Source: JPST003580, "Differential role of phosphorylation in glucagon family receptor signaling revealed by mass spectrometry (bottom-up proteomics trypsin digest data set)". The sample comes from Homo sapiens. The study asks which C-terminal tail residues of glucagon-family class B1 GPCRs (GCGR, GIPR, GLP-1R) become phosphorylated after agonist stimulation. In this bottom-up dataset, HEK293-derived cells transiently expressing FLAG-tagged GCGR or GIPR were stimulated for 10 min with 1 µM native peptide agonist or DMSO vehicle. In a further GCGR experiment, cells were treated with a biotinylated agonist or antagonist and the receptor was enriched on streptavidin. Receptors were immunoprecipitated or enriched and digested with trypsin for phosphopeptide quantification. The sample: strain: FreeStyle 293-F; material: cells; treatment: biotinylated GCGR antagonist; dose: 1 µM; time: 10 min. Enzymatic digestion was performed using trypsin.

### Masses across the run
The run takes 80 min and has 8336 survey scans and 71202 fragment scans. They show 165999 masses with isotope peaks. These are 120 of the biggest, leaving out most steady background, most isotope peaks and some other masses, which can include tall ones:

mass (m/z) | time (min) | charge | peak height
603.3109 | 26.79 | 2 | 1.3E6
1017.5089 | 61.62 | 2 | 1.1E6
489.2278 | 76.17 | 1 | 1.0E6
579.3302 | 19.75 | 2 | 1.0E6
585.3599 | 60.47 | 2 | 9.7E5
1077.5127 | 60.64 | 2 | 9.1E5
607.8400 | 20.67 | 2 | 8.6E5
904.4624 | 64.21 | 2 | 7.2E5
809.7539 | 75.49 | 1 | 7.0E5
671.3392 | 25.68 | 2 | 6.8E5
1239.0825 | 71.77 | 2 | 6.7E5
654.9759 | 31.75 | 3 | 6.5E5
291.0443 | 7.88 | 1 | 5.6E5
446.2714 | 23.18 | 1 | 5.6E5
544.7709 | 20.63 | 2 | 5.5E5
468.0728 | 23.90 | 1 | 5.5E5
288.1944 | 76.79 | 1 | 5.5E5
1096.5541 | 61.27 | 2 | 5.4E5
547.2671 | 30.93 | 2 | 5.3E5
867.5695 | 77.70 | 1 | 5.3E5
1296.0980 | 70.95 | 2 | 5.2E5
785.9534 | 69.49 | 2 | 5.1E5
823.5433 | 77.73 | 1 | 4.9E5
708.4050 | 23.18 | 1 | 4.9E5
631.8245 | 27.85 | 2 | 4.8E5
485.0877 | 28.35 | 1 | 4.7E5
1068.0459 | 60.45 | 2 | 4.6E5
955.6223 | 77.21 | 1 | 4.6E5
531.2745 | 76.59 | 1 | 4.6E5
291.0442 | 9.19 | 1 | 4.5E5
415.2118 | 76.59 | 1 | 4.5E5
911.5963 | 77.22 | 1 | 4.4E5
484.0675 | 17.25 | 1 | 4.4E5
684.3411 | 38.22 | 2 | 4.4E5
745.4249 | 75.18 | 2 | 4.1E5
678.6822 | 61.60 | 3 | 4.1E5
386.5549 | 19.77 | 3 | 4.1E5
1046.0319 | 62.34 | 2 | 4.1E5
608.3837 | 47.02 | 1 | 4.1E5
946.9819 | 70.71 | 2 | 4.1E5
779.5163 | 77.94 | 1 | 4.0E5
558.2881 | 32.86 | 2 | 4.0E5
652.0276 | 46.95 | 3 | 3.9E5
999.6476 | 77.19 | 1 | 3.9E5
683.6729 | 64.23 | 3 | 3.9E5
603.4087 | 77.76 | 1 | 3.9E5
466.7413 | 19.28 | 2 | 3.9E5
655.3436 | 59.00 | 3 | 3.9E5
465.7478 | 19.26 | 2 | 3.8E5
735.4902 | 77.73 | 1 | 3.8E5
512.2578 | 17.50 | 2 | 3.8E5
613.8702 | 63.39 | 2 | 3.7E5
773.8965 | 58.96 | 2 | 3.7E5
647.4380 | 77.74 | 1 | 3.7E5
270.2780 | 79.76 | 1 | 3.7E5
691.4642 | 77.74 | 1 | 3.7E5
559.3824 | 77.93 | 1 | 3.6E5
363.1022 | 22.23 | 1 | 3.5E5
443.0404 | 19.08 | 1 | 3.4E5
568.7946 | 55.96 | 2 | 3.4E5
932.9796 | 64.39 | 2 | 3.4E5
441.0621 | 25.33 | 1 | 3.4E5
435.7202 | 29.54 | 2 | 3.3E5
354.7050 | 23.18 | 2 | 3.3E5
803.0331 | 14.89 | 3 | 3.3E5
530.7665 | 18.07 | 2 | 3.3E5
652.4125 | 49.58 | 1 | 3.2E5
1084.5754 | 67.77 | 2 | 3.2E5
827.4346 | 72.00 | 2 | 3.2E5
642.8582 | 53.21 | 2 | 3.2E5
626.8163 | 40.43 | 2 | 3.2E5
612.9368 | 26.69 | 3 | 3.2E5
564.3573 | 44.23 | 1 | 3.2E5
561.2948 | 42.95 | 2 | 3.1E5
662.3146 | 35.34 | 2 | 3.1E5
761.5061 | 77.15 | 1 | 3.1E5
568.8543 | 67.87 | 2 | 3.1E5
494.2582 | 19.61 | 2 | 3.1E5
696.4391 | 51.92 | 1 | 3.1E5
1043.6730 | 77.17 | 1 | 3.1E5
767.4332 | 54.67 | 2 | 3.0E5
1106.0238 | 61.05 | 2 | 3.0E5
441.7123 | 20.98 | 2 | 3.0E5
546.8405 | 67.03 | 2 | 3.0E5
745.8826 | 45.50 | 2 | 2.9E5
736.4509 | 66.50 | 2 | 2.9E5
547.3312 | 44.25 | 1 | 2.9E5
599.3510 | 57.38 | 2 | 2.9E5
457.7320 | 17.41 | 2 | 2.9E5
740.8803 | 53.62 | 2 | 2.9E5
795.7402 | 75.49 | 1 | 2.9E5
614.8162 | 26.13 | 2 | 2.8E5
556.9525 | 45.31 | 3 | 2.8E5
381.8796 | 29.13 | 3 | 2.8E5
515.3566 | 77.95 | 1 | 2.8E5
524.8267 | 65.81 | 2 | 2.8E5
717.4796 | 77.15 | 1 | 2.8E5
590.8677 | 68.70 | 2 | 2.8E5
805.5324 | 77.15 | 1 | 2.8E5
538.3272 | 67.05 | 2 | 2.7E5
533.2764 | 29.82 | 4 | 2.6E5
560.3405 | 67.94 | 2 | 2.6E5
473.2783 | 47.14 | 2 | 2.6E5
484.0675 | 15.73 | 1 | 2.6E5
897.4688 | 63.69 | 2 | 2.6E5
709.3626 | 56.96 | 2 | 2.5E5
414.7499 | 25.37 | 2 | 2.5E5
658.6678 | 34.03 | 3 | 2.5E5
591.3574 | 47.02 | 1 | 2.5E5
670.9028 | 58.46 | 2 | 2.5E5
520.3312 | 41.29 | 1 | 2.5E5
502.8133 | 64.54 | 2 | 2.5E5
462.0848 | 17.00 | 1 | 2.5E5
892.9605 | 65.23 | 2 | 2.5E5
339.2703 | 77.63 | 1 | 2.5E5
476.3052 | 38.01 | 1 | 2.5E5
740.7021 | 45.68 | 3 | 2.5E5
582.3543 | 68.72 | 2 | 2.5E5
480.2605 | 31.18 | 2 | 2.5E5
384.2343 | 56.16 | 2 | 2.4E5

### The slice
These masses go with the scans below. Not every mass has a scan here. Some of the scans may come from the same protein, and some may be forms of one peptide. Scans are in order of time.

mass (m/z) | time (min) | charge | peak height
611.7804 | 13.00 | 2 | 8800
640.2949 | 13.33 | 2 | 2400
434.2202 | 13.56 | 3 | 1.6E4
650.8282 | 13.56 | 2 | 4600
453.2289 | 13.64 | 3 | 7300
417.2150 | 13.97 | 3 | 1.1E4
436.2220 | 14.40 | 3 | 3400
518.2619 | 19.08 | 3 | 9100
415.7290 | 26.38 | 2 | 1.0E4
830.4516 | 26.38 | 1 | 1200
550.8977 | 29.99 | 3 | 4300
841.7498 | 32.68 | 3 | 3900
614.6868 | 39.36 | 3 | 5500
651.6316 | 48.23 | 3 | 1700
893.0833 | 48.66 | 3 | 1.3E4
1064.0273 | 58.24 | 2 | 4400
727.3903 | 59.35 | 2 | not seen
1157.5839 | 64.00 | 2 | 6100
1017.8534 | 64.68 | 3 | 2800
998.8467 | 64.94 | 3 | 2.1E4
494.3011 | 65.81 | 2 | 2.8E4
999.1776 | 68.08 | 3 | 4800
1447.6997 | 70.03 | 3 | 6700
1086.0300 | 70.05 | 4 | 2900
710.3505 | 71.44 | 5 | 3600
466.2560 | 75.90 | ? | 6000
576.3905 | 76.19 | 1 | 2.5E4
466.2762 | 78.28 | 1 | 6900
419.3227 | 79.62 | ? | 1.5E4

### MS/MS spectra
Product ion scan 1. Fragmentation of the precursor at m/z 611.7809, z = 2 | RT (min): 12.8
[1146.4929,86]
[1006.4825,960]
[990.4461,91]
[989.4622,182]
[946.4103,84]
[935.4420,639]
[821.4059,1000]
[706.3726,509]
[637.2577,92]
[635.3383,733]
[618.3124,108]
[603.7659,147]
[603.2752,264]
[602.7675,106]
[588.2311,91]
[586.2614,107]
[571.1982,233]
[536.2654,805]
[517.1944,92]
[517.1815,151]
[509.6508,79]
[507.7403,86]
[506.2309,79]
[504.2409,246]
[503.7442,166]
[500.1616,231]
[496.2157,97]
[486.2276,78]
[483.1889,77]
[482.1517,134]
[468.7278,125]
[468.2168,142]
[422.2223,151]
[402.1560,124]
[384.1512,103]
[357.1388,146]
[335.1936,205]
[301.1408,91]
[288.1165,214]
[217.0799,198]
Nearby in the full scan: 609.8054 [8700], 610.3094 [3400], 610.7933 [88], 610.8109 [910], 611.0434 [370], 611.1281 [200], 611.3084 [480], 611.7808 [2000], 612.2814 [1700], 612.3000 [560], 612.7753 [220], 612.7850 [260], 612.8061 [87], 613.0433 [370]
ID: SEANDAVNSSTK (prob. 0.99)
Protein: Protein CASC3 (CASC3, O15234)
Explained peaks: b2+ (217.08) | b3+ (288.12) | y3+ (335.19) | b4-H2O+ (384.15) | b4+ (402.16) | y4+ (422.22) | y9++ (468.22) | b5-NH3+ (500.16) | y10++ (503.74) | b5+ (517.19) | y5+ (536.27) | b6-NH3+ (571.20) | b6+ (588.23) | prec-H2O++ (602.77) | prec-NH3++ (603.28) | y6-NH3+ (618.31) | y6+ (635.34) | y7+ (706.37) | y8+ (821.41) | y9+ (935.44) | y10-NH3+ (989.46) | y10+ (1006.48)

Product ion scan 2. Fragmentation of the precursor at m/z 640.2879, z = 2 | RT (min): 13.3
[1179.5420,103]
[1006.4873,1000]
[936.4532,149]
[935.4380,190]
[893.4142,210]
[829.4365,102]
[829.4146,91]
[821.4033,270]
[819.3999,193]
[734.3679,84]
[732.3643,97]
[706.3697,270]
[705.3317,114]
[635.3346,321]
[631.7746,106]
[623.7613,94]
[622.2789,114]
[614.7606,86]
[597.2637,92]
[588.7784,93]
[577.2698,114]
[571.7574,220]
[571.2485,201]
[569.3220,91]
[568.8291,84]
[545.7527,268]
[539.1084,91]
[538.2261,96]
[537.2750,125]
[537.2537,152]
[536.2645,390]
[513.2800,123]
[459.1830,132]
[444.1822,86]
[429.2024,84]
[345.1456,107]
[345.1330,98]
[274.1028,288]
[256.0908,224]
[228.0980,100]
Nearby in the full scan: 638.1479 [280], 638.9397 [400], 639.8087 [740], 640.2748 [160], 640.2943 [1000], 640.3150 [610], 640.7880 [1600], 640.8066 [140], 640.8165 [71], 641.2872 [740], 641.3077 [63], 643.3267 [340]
Relative to scan 1, the neutral mass is about 57.01 Da heavier. The peaks in common include scan 1's y5+, y6+, y7+, y8+, y9+ and y10+.
ID: [Carbamidomethyl]-SEANDAVNSSTK (prob. 0.70); else something unlisted (prob. 0.30)
Protein: Protein CASC3 (CASC3, O15234), if the peptide is right
Explained peaks: b2-H2O+ (256.09) | b2+ (274.10) | b3+ (345.15) | b4+ (459.18) | y5+ (536.26) | prec-NH3++ (631.77) | y6+ (635.33) | y7+ (706.37) | y8+ (821.40) | y9+ (935.44) | y10+ (1006.49)

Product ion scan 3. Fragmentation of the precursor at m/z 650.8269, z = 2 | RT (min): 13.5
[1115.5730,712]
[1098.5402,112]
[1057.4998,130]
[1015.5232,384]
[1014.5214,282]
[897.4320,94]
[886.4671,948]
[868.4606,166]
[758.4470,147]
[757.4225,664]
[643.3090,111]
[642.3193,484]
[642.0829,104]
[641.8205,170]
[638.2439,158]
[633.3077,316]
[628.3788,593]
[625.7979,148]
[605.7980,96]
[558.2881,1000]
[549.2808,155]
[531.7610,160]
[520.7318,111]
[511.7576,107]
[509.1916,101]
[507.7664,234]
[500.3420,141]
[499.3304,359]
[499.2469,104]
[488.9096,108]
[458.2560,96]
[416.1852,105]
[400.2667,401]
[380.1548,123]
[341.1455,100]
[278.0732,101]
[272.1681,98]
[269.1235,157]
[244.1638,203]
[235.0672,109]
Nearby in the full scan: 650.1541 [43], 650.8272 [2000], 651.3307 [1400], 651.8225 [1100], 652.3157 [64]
ID: GQTQEEEVRPK (prob. 0.99)
Protein: Protein CASC3 (CASC3, O15234)
Explained peaks: y2+ (244.16) | b3-H2O+ (269.12) | y3+ (400.27) | y8-NH3++ (499.25) | y4+ (499.33) | y8++ (507.77) | b9-NH3++ (520.73) | y9-H2O++ (549.28) | y9++ (558.29) | y5+ (628.38) | prec-H2O++ (641.82) | prec-NH3++ (642.32) | y6+ (757.42) | y7-H2O+ (868.46) | y7+ (886.47) | y8+ (1014.52) | b9+ (1057.50) | y9-NH3+ (1098.54) | y9+ (1115.57)

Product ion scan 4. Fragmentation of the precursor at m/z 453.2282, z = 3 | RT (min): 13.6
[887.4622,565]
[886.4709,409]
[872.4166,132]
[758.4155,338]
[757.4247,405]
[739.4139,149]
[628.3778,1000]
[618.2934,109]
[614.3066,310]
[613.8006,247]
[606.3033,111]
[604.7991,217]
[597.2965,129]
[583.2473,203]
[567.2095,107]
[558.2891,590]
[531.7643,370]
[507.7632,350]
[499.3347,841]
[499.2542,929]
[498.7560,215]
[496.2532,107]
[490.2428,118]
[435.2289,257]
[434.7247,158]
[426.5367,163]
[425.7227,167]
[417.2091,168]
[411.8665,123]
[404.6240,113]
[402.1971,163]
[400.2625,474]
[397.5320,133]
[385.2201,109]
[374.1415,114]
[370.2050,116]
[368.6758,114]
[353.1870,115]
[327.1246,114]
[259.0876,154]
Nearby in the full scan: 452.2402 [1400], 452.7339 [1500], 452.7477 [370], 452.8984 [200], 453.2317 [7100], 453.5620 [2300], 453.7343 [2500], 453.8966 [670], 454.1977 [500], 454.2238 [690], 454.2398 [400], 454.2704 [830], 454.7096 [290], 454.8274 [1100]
Relative to scan 3, the neutral mass is about 57.02 Da heavier. The peaks in common include scan 3's y3+, y4+, y5+, y6+, y7+, y8++ and y9++.
ID: [Carbamidomethyl]-GQTQEEEVRPK (prob. 0.70); else something unlisted (prob. 0.30)
Protein: Protein CASC3 (CASC3, O15234), if the peptide is right
Explained peaks: b3-NH3+ (327.12) | y6-H2O++ (370.21) | int. EVR (385.22) | y3+ (400.26) | y7-H2O++ (434.72) | y7-NH3++ (435.23) | y8-H2O++ (498.76) | y8-NH3++ (499.25) | y4+ (499.33) | y8++ (507.76) | y9++ (558.29) | b5-H2O+ (583.25) | y10-NH3++ (613.80) | y10-NH3++ iso1 (614.31) | y5+ (628.38) | y6-H2O+ (739.41) | y6+ (757.42) | y7+ (886.47)

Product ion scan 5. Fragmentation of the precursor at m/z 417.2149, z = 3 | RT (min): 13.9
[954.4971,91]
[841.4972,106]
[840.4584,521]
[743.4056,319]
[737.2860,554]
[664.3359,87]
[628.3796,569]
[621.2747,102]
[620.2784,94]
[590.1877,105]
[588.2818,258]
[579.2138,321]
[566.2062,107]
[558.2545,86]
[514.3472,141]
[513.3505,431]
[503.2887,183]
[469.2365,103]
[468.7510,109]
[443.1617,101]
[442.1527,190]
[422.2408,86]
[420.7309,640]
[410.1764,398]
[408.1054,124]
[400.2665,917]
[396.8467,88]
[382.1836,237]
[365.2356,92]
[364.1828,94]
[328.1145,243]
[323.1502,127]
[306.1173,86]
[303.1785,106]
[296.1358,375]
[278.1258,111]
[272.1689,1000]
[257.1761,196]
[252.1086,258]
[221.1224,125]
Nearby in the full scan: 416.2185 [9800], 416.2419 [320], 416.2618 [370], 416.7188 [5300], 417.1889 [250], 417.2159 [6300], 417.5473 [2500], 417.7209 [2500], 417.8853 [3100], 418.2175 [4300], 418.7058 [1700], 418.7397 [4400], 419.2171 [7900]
ID: SAHNPDDIKPR (prob. 0.99)
Protein: Protein CASC3 (CASC3, O15234)
Explained peaks: int. HN (252.11) | y4++ (257.18) | y2+ (272.17) | b3-H2O+ (278.13) | b3+ (296.14) | int. PDD (328.11) | a4+ (382.18) | y3+ (400.27) | b4+ (410.18) | y7++ (420.73) | y8-H2O++ (468.75) | y8-NH3++ (469.24) | y4+ (513.35) | y5+ (628.38) | b7+ (737.29) | y6+ (743.41) | y7+ (840.46) | y8+ (954.50)

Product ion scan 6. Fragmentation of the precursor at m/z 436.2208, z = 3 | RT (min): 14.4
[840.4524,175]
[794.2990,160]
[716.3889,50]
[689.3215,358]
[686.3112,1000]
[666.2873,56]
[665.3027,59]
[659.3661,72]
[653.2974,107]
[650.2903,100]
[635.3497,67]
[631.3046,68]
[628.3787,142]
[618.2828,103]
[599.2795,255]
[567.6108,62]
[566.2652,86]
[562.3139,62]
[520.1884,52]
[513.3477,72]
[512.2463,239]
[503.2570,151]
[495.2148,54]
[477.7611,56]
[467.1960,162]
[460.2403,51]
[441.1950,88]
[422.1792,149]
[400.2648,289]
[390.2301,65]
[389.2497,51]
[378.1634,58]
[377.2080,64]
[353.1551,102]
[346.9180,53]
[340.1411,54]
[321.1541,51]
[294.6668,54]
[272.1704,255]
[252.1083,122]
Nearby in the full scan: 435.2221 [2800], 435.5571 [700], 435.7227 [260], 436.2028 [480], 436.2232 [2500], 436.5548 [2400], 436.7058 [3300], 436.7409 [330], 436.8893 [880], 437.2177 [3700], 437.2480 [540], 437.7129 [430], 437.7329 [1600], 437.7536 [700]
ID: [Carbamidomethyl]-SAHNPDDIKPR (prob. 0.40); else SAH[Carbamidomethyl]NPDDIKPR (prob. 0.30); else something unlisted (prob. 0.30)
Positional isomers that this scan does not fully resolve.
Protein: Protein CASC3 (CASC3, O15234), if the peptide is right
Explained peaks (top candidate): y2+ (272.17) | b6++ (340.14) | b3+ (353.16) | y3+ (400.26) | int. PDDI (441.20) | b4+ (467.20) | y4+ (513.35) | y5+ (628.38) | b7+ (794.30) | y7+ (840.45)

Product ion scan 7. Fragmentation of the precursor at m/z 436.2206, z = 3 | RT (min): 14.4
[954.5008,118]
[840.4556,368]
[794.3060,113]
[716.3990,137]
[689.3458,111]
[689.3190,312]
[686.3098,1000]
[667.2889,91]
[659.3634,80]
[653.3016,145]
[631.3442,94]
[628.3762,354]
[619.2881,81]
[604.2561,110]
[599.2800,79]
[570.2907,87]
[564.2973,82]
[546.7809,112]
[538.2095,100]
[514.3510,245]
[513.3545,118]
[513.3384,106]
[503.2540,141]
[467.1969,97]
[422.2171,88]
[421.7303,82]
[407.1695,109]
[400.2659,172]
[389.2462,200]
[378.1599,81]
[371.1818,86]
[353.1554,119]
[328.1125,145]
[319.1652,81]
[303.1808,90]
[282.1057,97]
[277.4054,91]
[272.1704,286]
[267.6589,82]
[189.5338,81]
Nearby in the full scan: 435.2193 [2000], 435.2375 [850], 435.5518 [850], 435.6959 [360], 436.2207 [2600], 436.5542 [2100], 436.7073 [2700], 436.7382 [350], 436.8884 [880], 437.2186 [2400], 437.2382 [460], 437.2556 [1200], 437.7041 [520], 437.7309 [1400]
ID: [Carbamidomethyl]-SAHNPDDIKPR (prob. 0.45); else SAH[Carbamidomethyl]NPDDIKPR (prob. 0.20); else something unlisted (prob. 0.35)
Positional isomers that this scan does not fully resolve.
Protein: Protein CASC3 (CASC3, O15234), if the peptide is right
Explained peaks (top candidate): y2+ (272.17) | int. PDD (328.11) | b3+ (353.16) | y3+ (400.27) | b4+ (467.20) | y4+ (513.35) | y5+ (628.38) | b7+ (794.31) | y7+ (840.46) | y8+ (954.50)

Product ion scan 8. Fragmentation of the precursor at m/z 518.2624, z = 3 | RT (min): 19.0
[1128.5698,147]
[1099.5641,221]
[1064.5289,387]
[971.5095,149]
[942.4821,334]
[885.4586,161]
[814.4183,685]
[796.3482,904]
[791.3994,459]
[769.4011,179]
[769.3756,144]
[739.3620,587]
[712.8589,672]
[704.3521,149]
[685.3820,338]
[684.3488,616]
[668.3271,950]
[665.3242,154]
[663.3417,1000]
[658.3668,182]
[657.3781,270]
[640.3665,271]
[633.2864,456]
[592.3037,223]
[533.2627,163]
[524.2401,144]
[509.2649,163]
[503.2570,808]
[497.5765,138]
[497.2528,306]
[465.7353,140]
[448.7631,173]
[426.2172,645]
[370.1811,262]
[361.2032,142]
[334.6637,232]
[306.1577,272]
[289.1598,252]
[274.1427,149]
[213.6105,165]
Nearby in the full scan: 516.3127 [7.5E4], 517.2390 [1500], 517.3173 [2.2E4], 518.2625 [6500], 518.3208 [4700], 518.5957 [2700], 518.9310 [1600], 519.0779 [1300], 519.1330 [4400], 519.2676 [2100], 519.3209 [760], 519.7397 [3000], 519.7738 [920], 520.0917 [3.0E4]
ID: [Carbamidomethyl]-AGFRPVEAGGQHGGR (prob. 0.75); else something unlisted (prob. 0.25)
Protein: Protein CASC3 (CASC3, O15234), if the peptide is right
Explained peaks: y4++ (213.61) | y3+ (289.16) | y6++ (306.16) | y7++ (334.66) | y8++ (370.18) | y4+ (426.22) | a6+ (657.38) | y7+ (668.33) | y13++ (684.35) | b6+ (685.38) | y14-NH3++ (704.35) | y14++ (712.86) | y8+ (739.36) | b7+ (814.42) | b8+ (885.46) | b9+ (942.48) | y11+ (1064.53)

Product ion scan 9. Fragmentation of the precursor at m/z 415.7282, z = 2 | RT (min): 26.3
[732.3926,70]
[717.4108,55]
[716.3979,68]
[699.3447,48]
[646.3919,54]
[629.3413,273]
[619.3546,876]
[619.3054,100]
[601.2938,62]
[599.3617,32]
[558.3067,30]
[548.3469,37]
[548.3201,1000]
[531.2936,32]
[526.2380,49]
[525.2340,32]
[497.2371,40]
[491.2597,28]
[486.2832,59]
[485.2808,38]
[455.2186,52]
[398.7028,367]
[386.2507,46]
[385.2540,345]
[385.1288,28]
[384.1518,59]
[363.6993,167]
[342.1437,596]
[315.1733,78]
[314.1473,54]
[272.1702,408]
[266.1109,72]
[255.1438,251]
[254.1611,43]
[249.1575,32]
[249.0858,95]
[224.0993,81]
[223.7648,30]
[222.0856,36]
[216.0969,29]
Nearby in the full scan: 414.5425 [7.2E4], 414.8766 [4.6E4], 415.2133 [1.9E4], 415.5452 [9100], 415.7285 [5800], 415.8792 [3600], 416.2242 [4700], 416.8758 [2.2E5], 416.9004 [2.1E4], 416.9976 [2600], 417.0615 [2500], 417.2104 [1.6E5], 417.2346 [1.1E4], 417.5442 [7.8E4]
ID: NPAYIPR (prob. 0.99)
Protein: Protein CASC3 (CASC3, O15234)
Explained peaks: y2-H2O+ (254.16) | a3+ (255.14) | b3-NH3+ (266.11) | y2+ (272.17) | y3+ (385.25) | y4-NH3+ (531.29) | y4+ (548.32) | y5+ (619.35) | y6+ (716.40)

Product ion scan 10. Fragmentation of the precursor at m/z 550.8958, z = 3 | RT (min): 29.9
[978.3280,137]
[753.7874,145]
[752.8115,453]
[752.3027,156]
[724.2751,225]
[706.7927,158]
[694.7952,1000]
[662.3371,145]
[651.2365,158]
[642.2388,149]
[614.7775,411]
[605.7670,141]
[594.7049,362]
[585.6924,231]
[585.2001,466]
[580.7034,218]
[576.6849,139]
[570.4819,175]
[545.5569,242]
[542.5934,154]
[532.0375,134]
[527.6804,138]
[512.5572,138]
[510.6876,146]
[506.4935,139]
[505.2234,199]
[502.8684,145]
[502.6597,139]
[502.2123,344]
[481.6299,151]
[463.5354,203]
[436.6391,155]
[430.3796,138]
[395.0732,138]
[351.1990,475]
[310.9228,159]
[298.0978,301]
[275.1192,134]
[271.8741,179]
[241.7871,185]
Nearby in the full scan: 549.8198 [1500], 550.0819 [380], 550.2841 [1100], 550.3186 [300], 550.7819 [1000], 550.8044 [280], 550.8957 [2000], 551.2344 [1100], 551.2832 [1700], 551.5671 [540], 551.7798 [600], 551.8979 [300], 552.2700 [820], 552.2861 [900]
ID: FDC[Carbamidomethyl]HHC[Carbamidomethyl]NESLFGK (prob. 0.90)
Protein: Four and a half LIM domains protein 2 (FHL2, Q14192)
Explained peaks: y3+ (351.20) | b9-H2O++ (585.20) | b9-NH3++ (585.69) | y10-H2O++ (605.77) | y10++ (614.78) | y6-H2O+ (662.34) | y11++ (694.80) | b11++ (724.28) | y12++ (752.30)

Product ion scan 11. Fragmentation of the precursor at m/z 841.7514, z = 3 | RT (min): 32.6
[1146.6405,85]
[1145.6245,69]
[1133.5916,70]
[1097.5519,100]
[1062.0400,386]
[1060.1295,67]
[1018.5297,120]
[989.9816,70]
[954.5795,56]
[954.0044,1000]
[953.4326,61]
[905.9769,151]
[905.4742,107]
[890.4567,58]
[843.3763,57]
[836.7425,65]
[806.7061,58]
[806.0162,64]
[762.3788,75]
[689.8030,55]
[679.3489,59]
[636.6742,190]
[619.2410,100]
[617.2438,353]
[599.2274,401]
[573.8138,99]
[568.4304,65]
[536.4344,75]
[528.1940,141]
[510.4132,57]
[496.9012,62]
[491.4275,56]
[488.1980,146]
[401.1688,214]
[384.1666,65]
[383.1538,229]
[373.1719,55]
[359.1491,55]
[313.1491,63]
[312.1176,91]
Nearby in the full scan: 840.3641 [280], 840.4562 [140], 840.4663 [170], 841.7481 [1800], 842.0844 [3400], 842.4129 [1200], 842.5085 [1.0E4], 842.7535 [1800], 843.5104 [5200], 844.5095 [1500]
ID: EEAASEPPAAAPDAAPPPPDRPIEK (prob. 0.90)
Protein: Protein CASC3 (CASC3, O15234)
Explained peaks: b3-H2O+ (312.12) | a4+ (373.17) | b4-H2O+ (383.15) | b4+ (401.17) | b5+ (488.20) | b6-H2O+ (599.23) | b6+ (617.24) | y18++ (905.47) | y18++ iso1 (905.98) | b10+ (953.43) | y19++ (954.00) | y20++ (1018.53) | y21++ (1062.04) | y22++ (1097.55) | y10+ (1145.62)

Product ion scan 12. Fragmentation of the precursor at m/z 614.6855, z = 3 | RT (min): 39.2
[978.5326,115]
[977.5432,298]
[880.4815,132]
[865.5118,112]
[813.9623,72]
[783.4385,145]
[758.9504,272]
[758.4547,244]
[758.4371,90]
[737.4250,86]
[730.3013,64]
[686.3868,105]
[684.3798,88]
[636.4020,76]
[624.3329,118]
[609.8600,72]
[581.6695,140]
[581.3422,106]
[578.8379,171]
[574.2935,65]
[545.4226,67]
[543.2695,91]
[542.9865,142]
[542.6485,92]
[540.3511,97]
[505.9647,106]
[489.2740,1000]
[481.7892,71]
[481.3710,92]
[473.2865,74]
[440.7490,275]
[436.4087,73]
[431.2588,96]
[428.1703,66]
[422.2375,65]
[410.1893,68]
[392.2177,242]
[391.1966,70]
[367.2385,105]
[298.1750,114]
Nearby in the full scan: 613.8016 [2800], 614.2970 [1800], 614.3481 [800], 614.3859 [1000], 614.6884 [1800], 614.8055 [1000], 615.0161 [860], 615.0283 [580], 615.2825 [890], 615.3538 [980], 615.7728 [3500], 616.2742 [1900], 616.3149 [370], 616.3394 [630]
ID: TPQPVTIKPPPPEVVSR (prob. 0.90)
Protein: Protein CASC3 (CASC3, O15234)
Explained peaks: int. PVT (298.18) | y7++ (392.22) | int. PQPV (422.24) | y8++ (440.75) | b9++ (481.79) | y9++ (489.27) | y14+++ (505.96) | b11++ (578.84) | y11++ (609.86) | b6+ (624.33) | y6+ (686.39) | b7+ (737.43) | y14++ (758.45) | y14++ iso1 (758.95) | y7+ (783.44) | y15-NH3++ (813.96) | b8+ (865.51) | y8+ (880.48) | y9+ (977.54)

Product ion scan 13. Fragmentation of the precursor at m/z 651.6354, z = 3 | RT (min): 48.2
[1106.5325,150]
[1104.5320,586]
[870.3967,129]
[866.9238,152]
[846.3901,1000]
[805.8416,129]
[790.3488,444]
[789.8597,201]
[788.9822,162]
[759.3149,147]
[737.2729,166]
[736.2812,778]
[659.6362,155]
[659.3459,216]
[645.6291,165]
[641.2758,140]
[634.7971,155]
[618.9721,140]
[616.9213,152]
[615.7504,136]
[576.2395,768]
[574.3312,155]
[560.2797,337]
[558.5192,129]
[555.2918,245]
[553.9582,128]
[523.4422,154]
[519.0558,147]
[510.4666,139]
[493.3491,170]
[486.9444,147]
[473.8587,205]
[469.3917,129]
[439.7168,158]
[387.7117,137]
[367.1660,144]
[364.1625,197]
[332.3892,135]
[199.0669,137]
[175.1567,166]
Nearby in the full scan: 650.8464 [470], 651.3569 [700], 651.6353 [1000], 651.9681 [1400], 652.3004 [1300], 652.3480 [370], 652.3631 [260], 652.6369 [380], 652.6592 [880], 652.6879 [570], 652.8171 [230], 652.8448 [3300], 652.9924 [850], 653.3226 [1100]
ID: [Carbamidomethyl]-GFLTERDDILC[Carbamidomethyl]PDC[Carbamidomethyl]GK (prob. 0.35); else something unlisted (prob. 0.65)
Protein: Four and a half LIM domains protein 2 (FHL2, Q14192), if the peptide is right
Explained peaks: y3+ (364.16) | y5+ (576.24) | prec-H2O+++ (645.63) | y6+ (736.28) | y13++ (789.86) | y14++ (846.39) | b9+ (1104.53)

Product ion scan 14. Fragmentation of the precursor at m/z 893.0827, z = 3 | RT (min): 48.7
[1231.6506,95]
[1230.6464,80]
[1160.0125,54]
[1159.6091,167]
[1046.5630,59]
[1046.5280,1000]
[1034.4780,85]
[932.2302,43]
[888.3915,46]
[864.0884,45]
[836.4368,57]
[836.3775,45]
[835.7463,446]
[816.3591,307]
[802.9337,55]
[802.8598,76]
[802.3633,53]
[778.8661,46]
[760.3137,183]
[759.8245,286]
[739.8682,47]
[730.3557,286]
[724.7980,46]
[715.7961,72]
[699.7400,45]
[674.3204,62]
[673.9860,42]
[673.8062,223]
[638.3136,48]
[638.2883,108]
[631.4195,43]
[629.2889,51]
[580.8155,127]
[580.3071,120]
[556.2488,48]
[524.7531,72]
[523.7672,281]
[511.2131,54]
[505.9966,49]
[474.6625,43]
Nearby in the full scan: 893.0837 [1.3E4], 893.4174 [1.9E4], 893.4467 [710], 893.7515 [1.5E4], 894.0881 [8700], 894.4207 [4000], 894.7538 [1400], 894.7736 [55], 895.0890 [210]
ID: C[Carbamidomethyl]TLAW[Dioxidation]SLPQEDGGAEITHYIVER (prob. 0.25); else something unlisted (prob. 0.75)
Protein: Titin (TTN, Q8WZ42), if the peptide is right
Explained peaks: y9++ (580.31) | y13++ (730.36) | y9+ (1159.61) | y10+ (1230.65) | y10+ iso1 (1231.65)

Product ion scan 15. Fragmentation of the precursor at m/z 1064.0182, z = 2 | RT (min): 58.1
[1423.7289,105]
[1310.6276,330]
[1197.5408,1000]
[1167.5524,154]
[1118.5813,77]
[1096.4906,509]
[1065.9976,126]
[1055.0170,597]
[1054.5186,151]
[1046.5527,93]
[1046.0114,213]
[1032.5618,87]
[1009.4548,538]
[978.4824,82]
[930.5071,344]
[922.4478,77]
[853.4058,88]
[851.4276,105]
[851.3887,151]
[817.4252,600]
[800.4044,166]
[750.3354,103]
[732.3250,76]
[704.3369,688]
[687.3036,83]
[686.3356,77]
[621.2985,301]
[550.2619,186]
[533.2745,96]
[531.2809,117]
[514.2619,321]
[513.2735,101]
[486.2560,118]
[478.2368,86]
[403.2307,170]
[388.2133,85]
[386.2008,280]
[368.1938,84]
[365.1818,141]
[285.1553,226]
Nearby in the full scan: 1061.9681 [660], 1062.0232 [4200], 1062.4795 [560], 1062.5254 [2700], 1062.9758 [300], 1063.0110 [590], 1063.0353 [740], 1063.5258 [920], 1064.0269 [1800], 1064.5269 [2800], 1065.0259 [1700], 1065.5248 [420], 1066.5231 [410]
ID: AYVDTTDSRTSLTIENANR (prob. 0.55); else something unlisted (prob. 0.45)
Protein: Titin (TTN, Q8WZ42), if the peptide is right
Explained peaks: y7-NH3+ (800.40) | y7+ (817.43) | y8+ (930.51) | b9+ (1009.45) | prec-H2O++ (1055.02) | y10+ (1118.58) | b11+ (1197.54) | b12+ (1310.63)

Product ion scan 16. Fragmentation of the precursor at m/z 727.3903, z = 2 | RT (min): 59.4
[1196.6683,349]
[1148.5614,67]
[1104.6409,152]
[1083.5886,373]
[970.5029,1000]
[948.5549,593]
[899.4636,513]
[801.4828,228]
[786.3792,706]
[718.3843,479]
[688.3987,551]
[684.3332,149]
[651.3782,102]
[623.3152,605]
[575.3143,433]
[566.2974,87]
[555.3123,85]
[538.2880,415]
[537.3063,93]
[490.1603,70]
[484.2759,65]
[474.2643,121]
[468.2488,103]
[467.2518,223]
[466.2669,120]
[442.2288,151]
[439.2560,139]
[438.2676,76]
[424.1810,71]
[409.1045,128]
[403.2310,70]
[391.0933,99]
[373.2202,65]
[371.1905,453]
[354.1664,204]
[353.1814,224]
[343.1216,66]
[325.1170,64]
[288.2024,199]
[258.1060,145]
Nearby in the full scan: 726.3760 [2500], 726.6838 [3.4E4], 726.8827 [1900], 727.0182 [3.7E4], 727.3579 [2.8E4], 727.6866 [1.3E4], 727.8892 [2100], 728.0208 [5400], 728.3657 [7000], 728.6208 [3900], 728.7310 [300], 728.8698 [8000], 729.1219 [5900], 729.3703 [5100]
ID: QELIALYGYDIR (prob. 0.99)
Protein: Protein CASC3 (CASC3, O15234)
Explained peaks: b2+ (258.11) | y2+ (288.20) | b3-H2O+ (353.18) | b3-NH3+ (354.17) | b3+ (371.19) | y3+ (403.23) | b4-H2O+ (466.27) | b4-NH3+ (467.25) | b4+ (484.28) | b5-H2O+ (537.31) | b5-NH3+ (538.29) | b5+ (555.31) | y4+ (566.30) | y5+ (623.32) | b6-NH3+ (651.38) | prec-H2O++ (718.38) | y6+ (786.38) | y7+ (899.46) | y8+ (970.50) | y9+ (1083.59) | b10-H2O+ (1148.56) | y10+ (1196.67)

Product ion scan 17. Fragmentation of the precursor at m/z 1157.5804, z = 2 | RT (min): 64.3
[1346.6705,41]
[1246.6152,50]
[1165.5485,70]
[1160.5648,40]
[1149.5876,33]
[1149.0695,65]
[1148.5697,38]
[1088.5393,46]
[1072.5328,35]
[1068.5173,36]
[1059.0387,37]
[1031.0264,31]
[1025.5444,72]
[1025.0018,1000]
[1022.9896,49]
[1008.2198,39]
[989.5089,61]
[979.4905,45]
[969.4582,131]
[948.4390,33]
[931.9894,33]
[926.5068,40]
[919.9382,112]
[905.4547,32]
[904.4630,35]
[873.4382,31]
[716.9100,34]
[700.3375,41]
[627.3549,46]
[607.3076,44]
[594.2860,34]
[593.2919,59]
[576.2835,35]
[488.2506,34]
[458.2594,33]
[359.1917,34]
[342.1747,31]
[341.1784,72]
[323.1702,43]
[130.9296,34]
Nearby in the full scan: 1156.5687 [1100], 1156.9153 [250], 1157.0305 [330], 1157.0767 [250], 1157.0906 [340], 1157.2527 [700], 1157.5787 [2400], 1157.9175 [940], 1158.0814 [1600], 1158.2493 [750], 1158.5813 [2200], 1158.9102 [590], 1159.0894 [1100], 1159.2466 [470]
ID: [Carbamidomethyl]-SLTFSPDSQLLVTASDDGYIK (prob. 0.40); else something unlisted (prob. 0.60)
Protein: Superkiller complex protein 8 (SKIC8, Q9GZS3), if the peptide is right
Explained peaks: b3-H2O+ (341.18) | b3+ (359.19) | b4-H2O+ (488.25) | b5+ (593.29) | y9+ (969.46) | y10+ (1068.52) | prec-H2O++ (1148.57) | prec-NH3++ (1149.07)

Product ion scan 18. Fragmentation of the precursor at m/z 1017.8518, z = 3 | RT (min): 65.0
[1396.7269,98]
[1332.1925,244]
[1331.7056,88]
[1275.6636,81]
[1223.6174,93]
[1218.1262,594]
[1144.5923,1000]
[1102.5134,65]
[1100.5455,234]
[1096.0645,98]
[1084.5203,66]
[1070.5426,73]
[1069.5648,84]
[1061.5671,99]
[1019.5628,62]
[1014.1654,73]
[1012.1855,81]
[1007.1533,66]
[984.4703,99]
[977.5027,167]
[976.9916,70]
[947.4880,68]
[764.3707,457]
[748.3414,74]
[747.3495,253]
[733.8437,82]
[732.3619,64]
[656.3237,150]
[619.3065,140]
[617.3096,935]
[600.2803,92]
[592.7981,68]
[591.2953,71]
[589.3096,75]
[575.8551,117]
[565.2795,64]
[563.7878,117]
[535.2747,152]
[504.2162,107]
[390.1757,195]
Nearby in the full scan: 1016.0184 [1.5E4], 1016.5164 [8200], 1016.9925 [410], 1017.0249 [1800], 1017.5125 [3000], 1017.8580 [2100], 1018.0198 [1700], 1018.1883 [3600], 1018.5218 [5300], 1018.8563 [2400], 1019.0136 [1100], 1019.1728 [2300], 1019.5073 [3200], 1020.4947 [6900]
ID: NFQNIFPPSATLH[Carbamidomethyl]LSNIPPSVSEEDLK (prob. 0.30); else something unlisted (prob. 0.70)
Protein: Polypyrimidine tract-binding protein 1 (PTBP1, P26599), if the peptide is right
Explained peaks: b3+ (390.18) | b4+ (504.22) | a5+ (589.31) | b5-NH3+ (600.28) | b5+ (617.31) | b6-NH3+ (747.35) | b6+ (764.37) | y20++ (1096.06) | y10+ (1100.55) | y21++ (1144.59) | y22++ (1218.13)

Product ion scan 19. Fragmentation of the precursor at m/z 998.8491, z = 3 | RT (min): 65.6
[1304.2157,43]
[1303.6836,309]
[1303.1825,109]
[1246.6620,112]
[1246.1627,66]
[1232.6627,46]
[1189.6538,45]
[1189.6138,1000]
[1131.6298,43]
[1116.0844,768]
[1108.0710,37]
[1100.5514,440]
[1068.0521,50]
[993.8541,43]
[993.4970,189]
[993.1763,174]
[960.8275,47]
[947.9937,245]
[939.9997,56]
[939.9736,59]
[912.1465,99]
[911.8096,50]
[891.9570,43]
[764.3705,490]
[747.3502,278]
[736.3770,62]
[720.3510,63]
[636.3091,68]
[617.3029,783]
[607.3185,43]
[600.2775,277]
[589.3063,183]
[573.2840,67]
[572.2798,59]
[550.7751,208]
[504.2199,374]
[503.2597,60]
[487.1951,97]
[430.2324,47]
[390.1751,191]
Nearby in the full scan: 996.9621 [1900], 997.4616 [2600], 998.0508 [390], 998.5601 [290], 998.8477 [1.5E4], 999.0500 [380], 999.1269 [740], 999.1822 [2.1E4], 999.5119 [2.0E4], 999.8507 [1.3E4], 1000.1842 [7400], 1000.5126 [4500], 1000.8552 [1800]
ID: NFQNIFPPSATLHLSNIPPSVSEEDLK (prob. 0.90)
Protein: Polypyrimidine tract-binding protein 1 (PTBP1, P26599)
Explained peaks: b3+ (390.18) | b4-NH3+ (487.20) | int. FQNI (503.26) | b4+ (504.22) | y10++ (550.78) | a5+ (589.31) | b5-NH3+ (600.28) | y11++ (607.32) | b5+ (617.30) | y6+ (720.35) | a6+ (736.38) | b6-NH3+ (747.35) | b6+ (764.37) | y25+++ (911.81) | y25+++ iso1 (912.15) | y17++ (940.00) | b17++ (947.99) | y26+++ (960.83) | prec-NH3+++ (993.18) | y10+ (1100.55) | y21++ (1116.08) | y22++ (1189.61) | y23++ (1246.16) | y23++ iso1 (1246.66) | y24++ (1303.18) | y24++ iso1 (1303.68)

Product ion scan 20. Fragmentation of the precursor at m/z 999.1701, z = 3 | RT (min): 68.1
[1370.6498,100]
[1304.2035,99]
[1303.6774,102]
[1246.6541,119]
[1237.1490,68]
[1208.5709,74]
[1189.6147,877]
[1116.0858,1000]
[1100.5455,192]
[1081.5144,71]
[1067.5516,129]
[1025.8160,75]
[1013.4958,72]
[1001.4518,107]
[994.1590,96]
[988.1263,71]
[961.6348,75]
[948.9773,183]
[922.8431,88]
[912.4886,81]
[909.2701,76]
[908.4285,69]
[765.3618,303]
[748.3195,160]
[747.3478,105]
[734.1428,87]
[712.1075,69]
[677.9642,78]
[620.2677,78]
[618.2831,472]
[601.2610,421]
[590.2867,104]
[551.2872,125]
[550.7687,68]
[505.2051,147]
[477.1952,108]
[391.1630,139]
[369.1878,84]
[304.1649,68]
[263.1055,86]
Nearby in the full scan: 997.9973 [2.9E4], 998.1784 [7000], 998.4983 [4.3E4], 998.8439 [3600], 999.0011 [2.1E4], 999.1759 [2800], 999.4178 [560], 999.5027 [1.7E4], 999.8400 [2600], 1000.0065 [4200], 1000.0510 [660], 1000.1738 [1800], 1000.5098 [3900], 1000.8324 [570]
Against scan 19, the neutral mass is about 0.96 Da heavier. Shared peaks include that scan's y10+, y10++, y21++ and y22++.
ID: N[Deamidated]FQNIFPPSATLHLSNIPPSVSEEDLK (prob. 0.85); else something unlisted (prob. 0.15)
Protein: Polypyrimidine tract-binding protein 1 (PTBP1, P26599)
Explained peaks: b2+ (263.11) | b3+ (391.16) | b4+ (505.21) | y10++ (550.77) | b5-NH3+ (601.26) | b5+ (618.28) | b6-H2O+ (747.35) | b6-NH3+ (748.32) | b6+ (765.36) | y20++ (1067.55) | y10+ (1100.55) | y21++ (1116.09) | y22++ (1189.61) | y23-H2O++ (1237.15)

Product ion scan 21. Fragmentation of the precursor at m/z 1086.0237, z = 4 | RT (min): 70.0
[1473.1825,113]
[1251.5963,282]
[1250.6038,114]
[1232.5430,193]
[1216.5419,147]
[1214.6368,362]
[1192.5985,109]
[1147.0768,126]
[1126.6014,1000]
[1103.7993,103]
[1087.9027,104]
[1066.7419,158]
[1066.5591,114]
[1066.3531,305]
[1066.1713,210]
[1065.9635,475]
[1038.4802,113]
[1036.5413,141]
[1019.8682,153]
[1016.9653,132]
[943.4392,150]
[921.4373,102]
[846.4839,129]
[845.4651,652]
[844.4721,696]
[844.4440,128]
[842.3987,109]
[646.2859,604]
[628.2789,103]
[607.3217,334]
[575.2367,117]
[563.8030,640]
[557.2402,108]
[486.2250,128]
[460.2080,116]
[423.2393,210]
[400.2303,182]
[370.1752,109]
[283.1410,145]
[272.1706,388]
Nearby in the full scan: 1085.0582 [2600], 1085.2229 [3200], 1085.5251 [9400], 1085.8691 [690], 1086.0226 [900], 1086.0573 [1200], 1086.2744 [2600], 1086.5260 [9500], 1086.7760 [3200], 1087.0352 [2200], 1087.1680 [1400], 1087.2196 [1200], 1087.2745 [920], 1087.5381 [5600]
ID: TGTWEAPVDSSTSGLEQDVAQLNIAEQNWSPGQPSFLQPR (prob. 0.90)
Protein: Protein CASC3 (CASC3, O15234)
Explained peaks: y2+ (272.17) | int. PGQ (283.14) | int. SPGQ (370.18) | y3+ (400.23) | b5-H2O+ (557.24) | y10++ (563.80) | b5+ (575.24) | y11++ (607.32) | b6-H2O+ (628.28) | b6+ (646.29) | b8+ (842.40) | y7+ (844.47) | y16++ (921.44) | y10+ (1126.60) | y20-NH3++ (1147.08) | b12+ (1232.54)

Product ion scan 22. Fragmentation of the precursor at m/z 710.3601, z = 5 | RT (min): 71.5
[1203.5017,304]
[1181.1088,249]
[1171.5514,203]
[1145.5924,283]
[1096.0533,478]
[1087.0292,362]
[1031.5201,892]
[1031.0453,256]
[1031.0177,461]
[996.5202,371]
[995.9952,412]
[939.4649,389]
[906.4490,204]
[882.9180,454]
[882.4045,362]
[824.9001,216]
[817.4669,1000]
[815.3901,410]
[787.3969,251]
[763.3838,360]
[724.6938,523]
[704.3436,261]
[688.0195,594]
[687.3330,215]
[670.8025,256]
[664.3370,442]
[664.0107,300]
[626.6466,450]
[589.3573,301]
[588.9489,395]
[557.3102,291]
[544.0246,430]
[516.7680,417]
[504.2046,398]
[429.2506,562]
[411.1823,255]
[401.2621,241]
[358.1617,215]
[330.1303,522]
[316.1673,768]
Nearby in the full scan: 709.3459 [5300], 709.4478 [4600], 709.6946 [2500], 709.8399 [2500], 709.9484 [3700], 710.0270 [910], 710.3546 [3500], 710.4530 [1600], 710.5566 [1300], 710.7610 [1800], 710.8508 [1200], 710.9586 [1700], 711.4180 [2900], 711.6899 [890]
ID: MALIQMGSVEEAVQALIDLHNHDLGENH[Carbamidomethyl]HLR (prob. 0.10); else MALIQMGSVEEAVQALIDLHNHDLGENHH[Carbamidomethyl]LR (prob. 0.10); else MALIQMGSVEEAVQALIDLHNH[Carbamidomethyl]DLGENHHLR (prob. 0.05); else MALIQMGSVEEAVQALIDLH[Carbamidomethyl]NHDLGENHHLR (prob. 0.05); else something unlisted (prob. 0.70)
Positional isomers that this scan does not fully resolve.
Protein: Polypyrimidine tract-binding protein 1 (PTBP1, P26599), if the peptide is right
Explained peaks (top candidate): b3+ (316.17) | int. EEA (330.13) | int. VEE (358.16) | b4+ (429.25) | y8++ (516.77) | b5+ (557.31) | y16+++ (664.01) | y19+++ (763.38) | y13++ (824.90) | y14++ (882.40) | y17++ (1031.02) | y17++ iso1 (1031.52) | b11-H2O+ (1171.55)

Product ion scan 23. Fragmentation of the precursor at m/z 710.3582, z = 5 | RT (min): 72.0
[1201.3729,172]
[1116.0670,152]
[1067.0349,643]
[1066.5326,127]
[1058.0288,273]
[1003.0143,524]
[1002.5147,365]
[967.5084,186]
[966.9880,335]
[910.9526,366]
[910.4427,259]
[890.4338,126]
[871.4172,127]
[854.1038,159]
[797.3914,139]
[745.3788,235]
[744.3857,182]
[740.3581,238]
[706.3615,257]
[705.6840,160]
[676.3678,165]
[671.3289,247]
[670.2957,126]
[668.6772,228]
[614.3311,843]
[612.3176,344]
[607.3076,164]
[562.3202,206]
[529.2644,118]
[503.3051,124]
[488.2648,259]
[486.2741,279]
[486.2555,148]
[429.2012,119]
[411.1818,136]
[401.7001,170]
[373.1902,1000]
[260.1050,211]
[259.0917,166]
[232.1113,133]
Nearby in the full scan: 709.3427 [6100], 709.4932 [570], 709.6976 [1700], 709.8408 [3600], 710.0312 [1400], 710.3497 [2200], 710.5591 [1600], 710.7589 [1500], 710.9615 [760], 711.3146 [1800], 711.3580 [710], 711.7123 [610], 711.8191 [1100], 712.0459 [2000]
ID: [Carbamidomethyl]-MALIQMGSVEEAVQALIDLHNHDLGENHHLR (prob. 0.75); else something unlisted (prob. 0.25)
Protein: Polypyrimidine tract-binding protein 1 (PTBP1, P26599), if the peptide is right
Explained peaks: a2+ (232.11) | int. EE (259.09) | b2+ (260.11) | b3+ (373.19) | int. VEEA (429.20) | b4+ (486.27) | y8++ (488.26) | y4+ (562.32) | y15+++ (607.31) | b5+ (614.33) | y17+++ (668.68) | y11++ (671.33) | y5+ (676.37) | y19+++ (744.39) | b6+ (745.38) | y22+++ (854.10) | b8-H2O+ (871.42) | y15++ (910.44) | y15++ iso1 (910.95) | y16++ (966.99) | y17++ (1002.51) | y17++ iso1 (1003.01) | y18-NH3++ (1058.03) | y18++ (1066.53) | y19++ (1116.07)

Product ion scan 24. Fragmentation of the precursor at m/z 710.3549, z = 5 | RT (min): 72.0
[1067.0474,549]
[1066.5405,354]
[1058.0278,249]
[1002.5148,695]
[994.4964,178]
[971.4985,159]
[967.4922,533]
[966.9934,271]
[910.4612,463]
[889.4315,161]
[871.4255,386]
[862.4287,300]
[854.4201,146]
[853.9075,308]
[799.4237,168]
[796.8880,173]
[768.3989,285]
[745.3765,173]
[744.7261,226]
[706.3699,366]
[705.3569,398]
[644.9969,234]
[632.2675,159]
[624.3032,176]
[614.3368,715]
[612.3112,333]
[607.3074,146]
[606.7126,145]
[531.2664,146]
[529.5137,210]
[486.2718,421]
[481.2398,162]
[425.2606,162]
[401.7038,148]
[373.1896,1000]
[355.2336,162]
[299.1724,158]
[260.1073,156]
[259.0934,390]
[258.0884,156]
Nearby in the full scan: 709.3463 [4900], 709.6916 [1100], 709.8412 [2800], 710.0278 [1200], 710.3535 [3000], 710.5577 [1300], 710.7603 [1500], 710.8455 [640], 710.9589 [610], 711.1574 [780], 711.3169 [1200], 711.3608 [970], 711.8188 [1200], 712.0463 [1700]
ID: [Carbamidomethyl]-MALIQMGSVEEAVQALIDLHNHDLGENHHLR (prob. 0.40); else something unlisted (prob. 0.60)
Protein: Polypyrimidine tract-binding protein 1 (PTBP1, P26599), if the peptide is right
Explained peaks: int. EE (259.09) | b2+ (260.11) | int. AVQ (299.17) | int. LIQ (355.23) | b3+ (373.19) | y3+ (425.26) | b4+ (486.27) | y13+++ (531.27) | y15+++ (607.31) | b5+ (614.34) | y16+++ (645.00) | b6+ (745.38) | y14++ (853.91) | y7+ (862.43) | b8-H2O+ (871.43) | b8+ (889.43) | y15++ (910.46) | y16++ (966.99) | y16++ iso1 (967.49) | y17++ (1002.51) | y18-NH3++ (1058.03) | y18++ (1066.54) | y18++ iso1 (1067.05)

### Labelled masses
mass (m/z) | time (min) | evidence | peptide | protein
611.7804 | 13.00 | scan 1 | SEANDAVNSSTK | CASC3
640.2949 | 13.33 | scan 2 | [Carbamidomethyl]-SEANDAVNSSTK (uncertain) | CASC3, if the peptide is right
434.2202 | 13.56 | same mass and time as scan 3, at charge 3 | GQTQEEEVRPK | CASC3
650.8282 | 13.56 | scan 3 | GQTQEEEVRPK | CASC3
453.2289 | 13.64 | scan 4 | [Carbamidomethyl]-GQTQEEEVRPK (uncertain) | CASC3, if the peptide is right
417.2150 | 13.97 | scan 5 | SAHNPDDIKPR | CASC3
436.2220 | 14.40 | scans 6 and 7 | [Carbamidomethyl]-SAHNPDDIKPR (only a guess) | CASC3, if the peptide is right
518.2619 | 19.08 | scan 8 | [Carbamidomethyl]-AGFRPVEAGGQHGGR (uncertain) | CASC3, if the peptide is right
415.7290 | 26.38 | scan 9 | NPAYIPR | CASC3
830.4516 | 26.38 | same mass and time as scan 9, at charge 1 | NPAYIPR | CASC3
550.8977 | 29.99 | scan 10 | FDC[Carbamidomethyl]HHC[Carbamidomethyl]NESLFGK | FHL2
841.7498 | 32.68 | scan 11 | EEAASEPPAAAPDAAPPPPDRPIEK | CASC3
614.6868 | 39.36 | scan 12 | TPQPVTIKPPPPEVVSR | CASC3
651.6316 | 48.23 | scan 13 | [Carbamidomethyl]-GFLTERDDILC[Carbamidomethyl]PDC[Carbamidomethyl]GK (only a guess) | FHL2, if the peptide is right
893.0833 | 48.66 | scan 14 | C[Carbamidomethyl]TLAW[Dioxidation]SLPQEDGGAEITHYIVER (only a guess) | TTN, if the peptide is right
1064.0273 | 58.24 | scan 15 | AYVDTTDSRTSLTIENANR (uncertain) | TTN, if the peptide is right
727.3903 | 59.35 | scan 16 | QELIALYGYDIR | CASC3
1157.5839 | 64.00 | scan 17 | [Carbamidomethyl]-SLTFSPDSQLLVTASDDGYIK (only a guess) | SKIC8, if the peptide is right
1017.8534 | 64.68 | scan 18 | NFQNIFPPSATLH[Carbamidomethyl]LSNIPPSVSEEDLK (only a guess) | PTBP1, if the peptide is right
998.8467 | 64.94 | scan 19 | NFQNIFPPSATLHLSNIPPSVSEEDLK | PTBP1
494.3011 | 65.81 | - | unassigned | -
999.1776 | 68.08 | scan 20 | N[Deamidated]FQNIFPPSATLHLSNIPPSVSEEDLK | PTBP1
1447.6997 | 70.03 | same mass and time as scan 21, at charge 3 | TGTWEAPVDSSTSGLEQDVAQLNIAEQNWSPGQPSFLQPR | CASC3
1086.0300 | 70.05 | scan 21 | TGTWEAPVDSSTSGLEQDVAQLNIAEQNWSPGQPSFLQPR | CASC3
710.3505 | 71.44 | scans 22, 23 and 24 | [Carbamidomethyl]-MALIQMGSVEEAVQALIDLHNHDLGENHHLR (uncertain) | PTBP1, if the peptide is right
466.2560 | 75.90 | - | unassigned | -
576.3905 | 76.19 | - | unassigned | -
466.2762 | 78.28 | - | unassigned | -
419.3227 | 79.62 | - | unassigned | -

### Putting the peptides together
- Scans 1, 3, 5, 9, 11, 12, 16 and 21: 8 peptides of Protein CASC3 (CASC3, O15234). These scans cover residues 117-128, 178-184, 195-205, 234-256, 377-401, 448-487 and 684-700 of its 703 residues. Scans 2, 4, 6, 7 and 8 may belong here too.